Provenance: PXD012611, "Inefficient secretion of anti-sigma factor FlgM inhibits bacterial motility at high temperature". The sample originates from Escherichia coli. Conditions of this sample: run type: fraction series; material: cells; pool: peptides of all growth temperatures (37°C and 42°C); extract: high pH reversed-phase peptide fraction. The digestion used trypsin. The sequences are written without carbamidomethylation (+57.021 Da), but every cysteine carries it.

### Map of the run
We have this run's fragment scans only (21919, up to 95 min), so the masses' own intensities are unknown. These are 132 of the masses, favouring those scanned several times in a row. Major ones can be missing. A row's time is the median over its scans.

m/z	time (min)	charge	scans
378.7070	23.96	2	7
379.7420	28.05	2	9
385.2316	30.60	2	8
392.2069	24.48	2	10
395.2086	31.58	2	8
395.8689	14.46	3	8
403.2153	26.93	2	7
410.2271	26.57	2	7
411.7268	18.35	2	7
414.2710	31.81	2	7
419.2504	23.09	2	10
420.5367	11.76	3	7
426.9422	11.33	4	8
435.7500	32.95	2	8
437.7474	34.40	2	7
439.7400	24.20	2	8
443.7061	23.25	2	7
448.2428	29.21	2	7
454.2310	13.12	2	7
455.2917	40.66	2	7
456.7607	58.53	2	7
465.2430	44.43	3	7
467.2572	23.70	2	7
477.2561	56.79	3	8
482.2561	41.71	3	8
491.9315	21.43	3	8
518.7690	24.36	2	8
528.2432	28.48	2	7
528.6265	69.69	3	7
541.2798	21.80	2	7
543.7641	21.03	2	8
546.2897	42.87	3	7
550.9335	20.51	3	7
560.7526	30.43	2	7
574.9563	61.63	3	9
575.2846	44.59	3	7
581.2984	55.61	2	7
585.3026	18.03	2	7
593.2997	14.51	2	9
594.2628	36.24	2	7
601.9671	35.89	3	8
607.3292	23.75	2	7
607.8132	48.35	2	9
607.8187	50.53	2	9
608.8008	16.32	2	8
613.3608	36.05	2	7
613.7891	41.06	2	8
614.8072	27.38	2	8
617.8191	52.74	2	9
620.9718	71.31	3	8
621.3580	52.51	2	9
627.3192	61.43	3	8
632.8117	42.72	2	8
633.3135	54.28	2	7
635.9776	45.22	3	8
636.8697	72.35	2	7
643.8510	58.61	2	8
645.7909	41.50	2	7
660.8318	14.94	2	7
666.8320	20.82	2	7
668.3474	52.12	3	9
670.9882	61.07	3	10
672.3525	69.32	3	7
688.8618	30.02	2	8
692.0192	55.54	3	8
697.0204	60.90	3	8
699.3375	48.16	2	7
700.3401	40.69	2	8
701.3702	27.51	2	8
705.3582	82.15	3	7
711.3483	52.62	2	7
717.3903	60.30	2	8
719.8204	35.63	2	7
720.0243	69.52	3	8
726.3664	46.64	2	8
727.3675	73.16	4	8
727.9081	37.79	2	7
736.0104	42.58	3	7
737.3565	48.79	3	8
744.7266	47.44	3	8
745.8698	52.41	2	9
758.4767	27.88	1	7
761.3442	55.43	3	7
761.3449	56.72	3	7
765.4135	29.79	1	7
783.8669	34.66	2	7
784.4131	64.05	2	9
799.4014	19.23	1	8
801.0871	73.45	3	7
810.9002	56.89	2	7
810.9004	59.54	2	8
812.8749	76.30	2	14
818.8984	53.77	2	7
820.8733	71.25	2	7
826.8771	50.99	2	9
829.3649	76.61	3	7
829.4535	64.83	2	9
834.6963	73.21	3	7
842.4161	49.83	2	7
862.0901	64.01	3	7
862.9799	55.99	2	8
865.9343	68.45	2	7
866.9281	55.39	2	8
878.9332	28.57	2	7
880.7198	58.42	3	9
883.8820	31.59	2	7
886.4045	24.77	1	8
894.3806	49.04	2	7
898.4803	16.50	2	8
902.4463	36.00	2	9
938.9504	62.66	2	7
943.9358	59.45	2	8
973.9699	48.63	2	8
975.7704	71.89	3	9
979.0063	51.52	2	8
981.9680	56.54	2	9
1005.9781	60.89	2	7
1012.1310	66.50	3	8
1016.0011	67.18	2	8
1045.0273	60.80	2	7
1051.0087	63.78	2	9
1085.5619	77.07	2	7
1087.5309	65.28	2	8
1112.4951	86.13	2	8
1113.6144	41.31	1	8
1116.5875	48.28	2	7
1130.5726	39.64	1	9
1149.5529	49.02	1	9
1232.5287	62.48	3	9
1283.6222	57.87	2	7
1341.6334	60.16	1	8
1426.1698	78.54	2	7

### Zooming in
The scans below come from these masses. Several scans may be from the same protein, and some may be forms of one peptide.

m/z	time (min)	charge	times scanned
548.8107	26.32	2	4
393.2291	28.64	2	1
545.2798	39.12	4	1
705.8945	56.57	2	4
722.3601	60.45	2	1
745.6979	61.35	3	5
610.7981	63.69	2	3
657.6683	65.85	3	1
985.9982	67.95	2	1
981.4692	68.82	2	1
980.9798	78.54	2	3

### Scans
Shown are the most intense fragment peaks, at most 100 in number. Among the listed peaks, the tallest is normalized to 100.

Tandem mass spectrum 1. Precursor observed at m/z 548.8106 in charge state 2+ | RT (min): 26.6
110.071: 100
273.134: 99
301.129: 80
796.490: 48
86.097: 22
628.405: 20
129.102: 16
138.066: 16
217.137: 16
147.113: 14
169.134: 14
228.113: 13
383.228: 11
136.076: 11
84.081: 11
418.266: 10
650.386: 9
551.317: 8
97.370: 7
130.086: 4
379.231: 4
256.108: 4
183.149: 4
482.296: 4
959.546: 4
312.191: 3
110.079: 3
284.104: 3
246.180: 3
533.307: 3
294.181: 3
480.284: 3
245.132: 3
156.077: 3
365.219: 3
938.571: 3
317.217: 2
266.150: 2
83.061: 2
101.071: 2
First choice: HYPAPITAVK [99%]
From: Fatty acid oxidation complex subunit alpha (fadB, P21177)
Peak labels:
ion	m/z
y1	147.113
y2	246.180
y3	317.217
y4	418.266
y6	628.405
y8	796.490
y9	959.546
y9++	480.284
b2	301.129
y1-H2O	129.102
y1-NH3	130.086
a2	273.134
int PAP	266.150
int PIT-H2O	294.181
int PIT	312.191
int PAPI	379.231
int APIT	383.228
int PITAV	482.296
int PAPITA	551.317
immonium K-NH3	84.081
immonium L/I	86.097
immonium H	110.071
immonium Y	136.076

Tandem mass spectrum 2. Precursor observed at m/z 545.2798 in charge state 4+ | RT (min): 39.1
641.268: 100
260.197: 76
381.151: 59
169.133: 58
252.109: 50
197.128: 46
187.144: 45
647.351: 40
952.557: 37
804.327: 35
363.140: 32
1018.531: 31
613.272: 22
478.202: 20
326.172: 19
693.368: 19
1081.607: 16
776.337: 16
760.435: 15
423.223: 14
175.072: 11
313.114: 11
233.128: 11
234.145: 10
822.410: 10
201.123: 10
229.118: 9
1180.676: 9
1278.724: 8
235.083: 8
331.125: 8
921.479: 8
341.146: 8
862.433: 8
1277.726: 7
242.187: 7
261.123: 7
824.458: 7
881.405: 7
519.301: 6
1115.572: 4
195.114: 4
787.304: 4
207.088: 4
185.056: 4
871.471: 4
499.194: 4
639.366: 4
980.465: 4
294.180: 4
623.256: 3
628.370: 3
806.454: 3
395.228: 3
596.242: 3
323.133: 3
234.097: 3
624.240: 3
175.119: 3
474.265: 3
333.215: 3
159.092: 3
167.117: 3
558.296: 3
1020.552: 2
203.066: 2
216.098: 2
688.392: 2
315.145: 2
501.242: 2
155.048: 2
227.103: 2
First choice: HNEPYYPPVEPARPVGDLK [99%]
From: Fatty acid oxidation complex subunit alpha (fadB, P21177)
Peak labels:
ion	m/z
y2	260.197
y6	628.370
y9	952.557
y10	1081.607
y11	1180.676
y12	1277.726
y12++	639.366
b2	252.109
b3	381.151
b4	478.202
b5	641.268
b6	804.327
y2-H2O	242.187
b2-H2O	234.097
b2-NH3	235.083
b3-H2O	363.140
b5-H2O	623.256
b5-NH3	624.240
b6-NH3	787.304
a5	613.272
a6	776.337
int PP-CO	167.117
int PV-CO	169.133
int PP	195.114
int PV	197.128
int VE-CO	201.123
int EP	227.103
int VE	229.118
int PY-CO	233.128
int PY	261.123
int PPV	294.180
int NEP-H2O	323.133
int PVE	326.172
int NEP	341.146
int PPVE	423.223
y12 M+1	1278.724

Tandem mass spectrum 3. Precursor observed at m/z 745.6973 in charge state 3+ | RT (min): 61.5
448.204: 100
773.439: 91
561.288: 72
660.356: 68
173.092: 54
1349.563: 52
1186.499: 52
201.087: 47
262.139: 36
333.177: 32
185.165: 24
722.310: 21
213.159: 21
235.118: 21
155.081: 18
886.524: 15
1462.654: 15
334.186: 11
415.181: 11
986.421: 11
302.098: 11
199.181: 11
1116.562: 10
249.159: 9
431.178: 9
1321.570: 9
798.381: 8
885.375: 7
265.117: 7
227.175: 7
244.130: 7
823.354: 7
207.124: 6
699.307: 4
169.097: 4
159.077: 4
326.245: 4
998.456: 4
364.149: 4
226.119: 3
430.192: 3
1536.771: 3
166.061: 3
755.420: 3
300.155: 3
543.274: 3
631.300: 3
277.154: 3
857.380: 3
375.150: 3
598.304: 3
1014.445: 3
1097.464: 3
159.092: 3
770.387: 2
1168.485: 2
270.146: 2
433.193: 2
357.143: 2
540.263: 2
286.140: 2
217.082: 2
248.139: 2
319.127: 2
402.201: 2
First choice: none found
Some peaks fit a peptide that may have been co-isolated: AEYTPHVDTGDYIIVLNADK, 3+, precursor 745.37. Ions: b2 201.087, y2 262.139, y3 333.177, b3 364.149, b6 699.307, b7 798.381, b11 1186.499, b12 1349.563, b13 1462.654

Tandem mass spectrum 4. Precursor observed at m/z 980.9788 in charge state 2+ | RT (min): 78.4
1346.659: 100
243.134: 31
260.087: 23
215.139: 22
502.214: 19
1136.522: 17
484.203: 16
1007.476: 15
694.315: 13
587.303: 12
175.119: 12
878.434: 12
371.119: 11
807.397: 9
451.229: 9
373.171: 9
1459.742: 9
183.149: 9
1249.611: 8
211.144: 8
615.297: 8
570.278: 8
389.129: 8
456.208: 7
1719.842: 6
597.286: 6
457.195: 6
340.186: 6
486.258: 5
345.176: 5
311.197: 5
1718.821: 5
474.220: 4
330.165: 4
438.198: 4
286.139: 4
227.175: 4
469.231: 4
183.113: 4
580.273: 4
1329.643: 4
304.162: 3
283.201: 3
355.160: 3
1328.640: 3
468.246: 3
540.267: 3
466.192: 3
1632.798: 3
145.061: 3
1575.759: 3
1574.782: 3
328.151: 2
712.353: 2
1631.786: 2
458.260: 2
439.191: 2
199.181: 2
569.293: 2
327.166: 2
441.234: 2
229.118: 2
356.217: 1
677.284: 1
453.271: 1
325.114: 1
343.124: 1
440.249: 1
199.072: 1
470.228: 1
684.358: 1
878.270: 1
First choice: LESGDLPLEEALNEFER [99%]
From: Exodeoxyribonuclease 7 small subunit (xseB, P0A8H1)
Peak labels:
ion	m/z
y1	175.119
y2	304.162
y3	451.229
y4	580.273
y5	694.315
y6	807.397
y7	878.434
y8	1007.476
y9	1136.522
y10	1249.611
y11	1346.659
y12	1459.742
y13	1574.782
y14	1631.786
y15	1718.821
b2	243.134
b3	330.165
b5	502.214
b6	615.297
b7	712.353
y5-NH3	677.284
y11-H2O	1328.640
y11-NH3	1329.643
b5-H2O	484.203
b6-H2O	597.286
a2	215.139
a5	474.220
a6	587.303
a7	684.358
int SG	145.061
int LP-CO	183.149
int LP	211.144
int DL	229.118
int SGD	260.087
int GDL	286.139
int PLE	340.186
int SGDL	373.171
int ESGD	389.129
int LPLE	453.271
int PLEE	469.231
int PLEEA	540.267
y14 M+1	1632.798

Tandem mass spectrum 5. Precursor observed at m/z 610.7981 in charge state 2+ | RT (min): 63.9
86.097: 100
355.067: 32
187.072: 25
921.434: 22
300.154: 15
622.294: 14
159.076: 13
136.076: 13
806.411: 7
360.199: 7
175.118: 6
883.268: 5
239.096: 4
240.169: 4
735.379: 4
First choice: DAIDALFDANR [99%]
From: Fatty acid oxidation complex subunit alpha (fadB, P21177)
Peak labels:
ion	m/z
y1	175.118
y3	360.199
y5	622.294
y6	735.379
y7	806.411
y8	921.434
b2	187.072
b3	300.154
a2	159.076
immonium L/I	86.097

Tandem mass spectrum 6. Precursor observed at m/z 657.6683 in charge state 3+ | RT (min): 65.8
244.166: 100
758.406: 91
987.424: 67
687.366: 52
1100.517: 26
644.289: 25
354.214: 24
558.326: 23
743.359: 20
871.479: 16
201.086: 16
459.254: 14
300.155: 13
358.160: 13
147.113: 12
First choice: KEEDAAVEDLLAEVSQPK [99%]
From: Fatty acid oxidation complex subunit alpha (fadB, P21177)
Peak labels:
ion	m/z
y1	147.113
y2	244.166
y4	459.254
y5	558.326
y6	687.366
y7	758.406
b6	644.289
b7	743.359
b9	987.424
b10	1100.517
y3-H2O	354.214
int AE	201.086
int AVE	300.155
int EDL	358.160

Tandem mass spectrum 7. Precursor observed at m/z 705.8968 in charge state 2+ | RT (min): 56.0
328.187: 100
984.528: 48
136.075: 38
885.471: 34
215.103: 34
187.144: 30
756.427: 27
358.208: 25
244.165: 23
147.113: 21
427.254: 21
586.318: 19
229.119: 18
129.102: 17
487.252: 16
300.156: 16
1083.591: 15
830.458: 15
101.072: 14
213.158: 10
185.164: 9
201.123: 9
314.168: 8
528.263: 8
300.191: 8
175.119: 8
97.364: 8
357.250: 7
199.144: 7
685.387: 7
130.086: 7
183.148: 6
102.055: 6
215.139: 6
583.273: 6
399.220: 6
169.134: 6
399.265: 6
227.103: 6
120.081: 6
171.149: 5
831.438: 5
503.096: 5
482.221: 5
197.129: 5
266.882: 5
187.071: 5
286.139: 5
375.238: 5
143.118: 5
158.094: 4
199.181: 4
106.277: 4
First choice: VDIVVEAVVENPK [99%]
From: Fatty acid oxidation complex subunit alpha (fadB, P21177)
Peak labels:
ion	m/z
y1	147.113
y2	244.165
y3	358.208
y4	487.252
y5	586.318
y6	685.387
y7	756.427
y8	885.471
y9	984.528
b2	215.103
b3	328.187
b4	427.254
y1-H2O	129.102
y1-NH3	130.086
a3	300.191
int VV-CO	171.149
int IV-CO	185.164
int VV	199.144
int DI-CO	201.123
int IV	213.158
int DI	229.119
int VEA	300.156
immonium E	102.055

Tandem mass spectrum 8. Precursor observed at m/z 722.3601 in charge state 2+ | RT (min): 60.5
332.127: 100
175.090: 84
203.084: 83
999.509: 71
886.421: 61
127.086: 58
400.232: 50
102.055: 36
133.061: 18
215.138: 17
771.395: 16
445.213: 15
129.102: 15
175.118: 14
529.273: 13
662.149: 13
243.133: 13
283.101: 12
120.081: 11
First choice: AMEIIDELEPQR [99%]
From: Aminodeoxychorismate synthase component 1 (pabB, P05041)
Peak labels:
ion	m/z
y1	175.118
y3	400.232
y4	529.273
y6	771.395
y7	886.421
y8	999.509
b2	203.084
b3	332.127
b4	445.213
a2	175.090
int EI-CO	215.138
int EI	243.133
immonium E	102.055

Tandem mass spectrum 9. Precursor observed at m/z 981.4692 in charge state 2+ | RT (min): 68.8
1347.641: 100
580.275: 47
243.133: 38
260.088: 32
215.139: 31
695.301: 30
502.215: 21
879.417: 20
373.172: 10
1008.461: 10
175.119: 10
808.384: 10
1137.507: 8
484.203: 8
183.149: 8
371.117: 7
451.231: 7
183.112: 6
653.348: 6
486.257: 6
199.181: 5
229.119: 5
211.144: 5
Relative to scan 4, this peptide measures about 0.98 Da heavier. The peaks in common include that scan's b2, b5, y1, y3 and y4. Moved by the same mass: that scan's y5 to 695.301, y6 to 808.384, y7 to 879.417, y8 to 1008.461, y9 to 1137.507.
First choice: LESGDLPLEEALN(+0.98)EFER [99%]
From: Exodeoxyribonuclease 7 small subunit (xseB, P0A8H1)
Peak labels:
ion	m/z
y1	175.119
y3	451.231
y4	580.275
y5	695.301
y6	808.384
y7	879.417
y8	1008.461
y9	1137.507
y11	1347.641
b2	243.133
b5	502.215
b5-H2O	484.203
a2	215.139
int LP-CO	183.149
int LP	211.144
int DL	229.119
int SGD	260.088
int SGDL	373.172
int PLEEAL	653.348

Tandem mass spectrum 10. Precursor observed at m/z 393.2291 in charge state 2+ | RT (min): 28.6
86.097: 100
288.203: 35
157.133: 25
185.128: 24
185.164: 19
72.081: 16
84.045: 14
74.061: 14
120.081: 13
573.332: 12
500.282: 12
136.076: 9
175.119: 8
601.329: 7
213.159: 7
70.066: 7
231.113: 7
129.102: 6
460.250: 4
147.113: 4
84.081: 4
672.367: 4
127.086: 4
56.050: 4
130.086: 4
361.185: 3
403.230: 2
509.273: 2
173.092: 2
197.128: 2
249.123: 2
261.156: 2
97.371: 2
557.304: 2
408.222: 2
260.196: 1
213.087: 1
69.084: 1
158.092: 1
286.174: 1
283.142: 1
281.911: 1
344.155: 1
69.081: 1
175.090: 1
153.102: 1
First choice: LATPDLR [99%]
From: Fatty acid oxidation complex subunit alpha (fadB, P21177)
Peak labels:
ion	m/z
y1	175.119
y2	288.203
y3	403.230
y4	500.282
y5	601.329
y6	672.367
b2	185.128
b3	286.174
y1-NH3	158.092
a2	157.133
int AT	173.092
int PD	213.087
immonium P	70.066
immonium T	74.061
immonium L/I	86.097

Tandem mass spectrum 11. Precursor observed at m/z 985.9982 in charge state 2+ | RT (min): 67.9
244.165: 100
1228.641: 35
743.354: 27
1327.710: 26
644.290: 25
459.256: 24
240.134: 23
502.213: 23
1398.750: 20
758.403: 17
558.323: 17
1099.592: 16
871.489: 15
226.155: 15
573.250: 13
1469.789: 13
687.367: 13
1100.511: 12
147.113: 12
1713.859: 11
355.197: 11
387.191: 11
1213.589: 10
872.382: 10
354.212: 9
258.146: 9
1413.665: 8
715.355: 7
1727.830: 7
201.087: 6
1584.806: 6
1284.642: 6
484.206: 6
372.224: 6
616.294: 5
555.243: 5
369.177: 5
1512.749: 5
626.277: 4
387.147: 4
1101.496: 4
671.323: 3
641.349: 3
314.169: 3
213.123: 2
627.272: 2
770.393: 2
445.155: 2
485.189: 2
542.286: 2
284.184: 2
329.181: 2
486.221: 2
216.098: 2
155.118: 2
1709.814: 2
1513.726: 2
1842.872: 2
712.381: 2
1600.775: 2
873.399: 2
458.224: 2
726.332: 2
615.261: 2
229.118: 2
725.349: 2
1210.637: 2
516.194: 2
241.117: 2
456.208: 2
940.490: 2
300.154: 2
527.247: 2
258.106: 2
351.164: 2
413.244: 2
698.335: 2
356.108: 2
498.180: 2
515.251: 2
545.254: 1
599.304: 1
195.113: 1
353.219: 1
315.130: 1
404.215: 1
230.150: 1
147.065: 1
The same neutral mass as scan 6, at another charge, but 2 min later. Recurring here: scan 6's b7, b10, y1, y2, y4, y5, y6 and y7.
First choice: KEEDAAVEDLLAEVSQPK [99%]
From: Fatty acid oxidation complex subunit alpha (fadB, P21177)
Peak labels:
ion	m/z
y1	147.113
y2	244.165
y3	372.224
y4	459.256
y5	558.323
y6	687.367
y7	758.403
y8	871.489
y10	1099.592
y11	1228.641
y12	1327.710
y13	1398.750
y14	1469.789
y15	1584.806
y16	1713.859
y17	1842.872
b2	258.146
b3	387.191
b4	502.213
b5	573.250
b6	644.290
b7	743.354
b10	1100.511
b11	1213.589
b12	1284.642
b13	1413.665
b14	1512.749
b16	1727.830
y2-H2O	226.155
y3-H2O	354.212
y3-NH3	355.197
y11-H2O	1210.637
b2-H2O	240.134
b2-NH3	241.117
b3-H2O	369.177
b4-H2O	484.206
b4-NH3	485.189
b5-H2O	555.243
b6-H2O	626.277
b6-NH3	627.272
b7-H2O	725.349
b7-NH3	726.332
b13-H2O++	698.335
b16-H2O	1709.814
a2	230.150
a5	545.254
a6	616.294
int AE	201.087
int SQ	216.098
int VE	229.118
int DAA	258.106
int AVE	300.154
int LAE	314.169
int EDAA	387.147
int EEDA	445.155

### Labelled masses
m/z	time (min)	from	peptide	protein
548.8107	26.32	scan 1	HYPAPITAVK	fadB
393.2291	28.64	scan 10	LATPDLR	fadB
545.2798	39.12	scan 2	HNEPYYPPVEPARPVGDLK	fadB
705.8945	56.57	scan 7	VDIVVEAVVENPK	fadB
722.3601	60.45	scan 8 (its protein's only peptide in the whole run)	AMEIIDELEPQR	pabB (rests on one peptide)
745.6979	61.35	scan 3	unlabelled	-
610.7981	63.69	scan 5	DAIDALFDANR	fadB
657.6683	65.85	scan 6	KEEDAAVEDLLAEVSQPK	fadB
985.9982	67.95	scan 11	KEEDAAVEDLLAEVSQPK	fadB
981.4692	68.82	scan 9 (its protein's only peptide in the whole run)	LESGDLPLEEALN(+0.98)EFER	xseB (rests on one peptide)
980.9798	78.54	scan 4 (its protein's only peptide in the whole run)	LESGDLPLEEALNEFER	xseB (rests on one peptide)

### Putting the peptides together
- Scans 1, 2, 5, 6, 7, 10 and 11: 6 peptides of Fatty acid oxidation complex subunit alpha (fadB, P21177). These scans cover residues 128-134, 247-256, 393-405, 570-580, 602-619 and 709-727 of its 729 residues.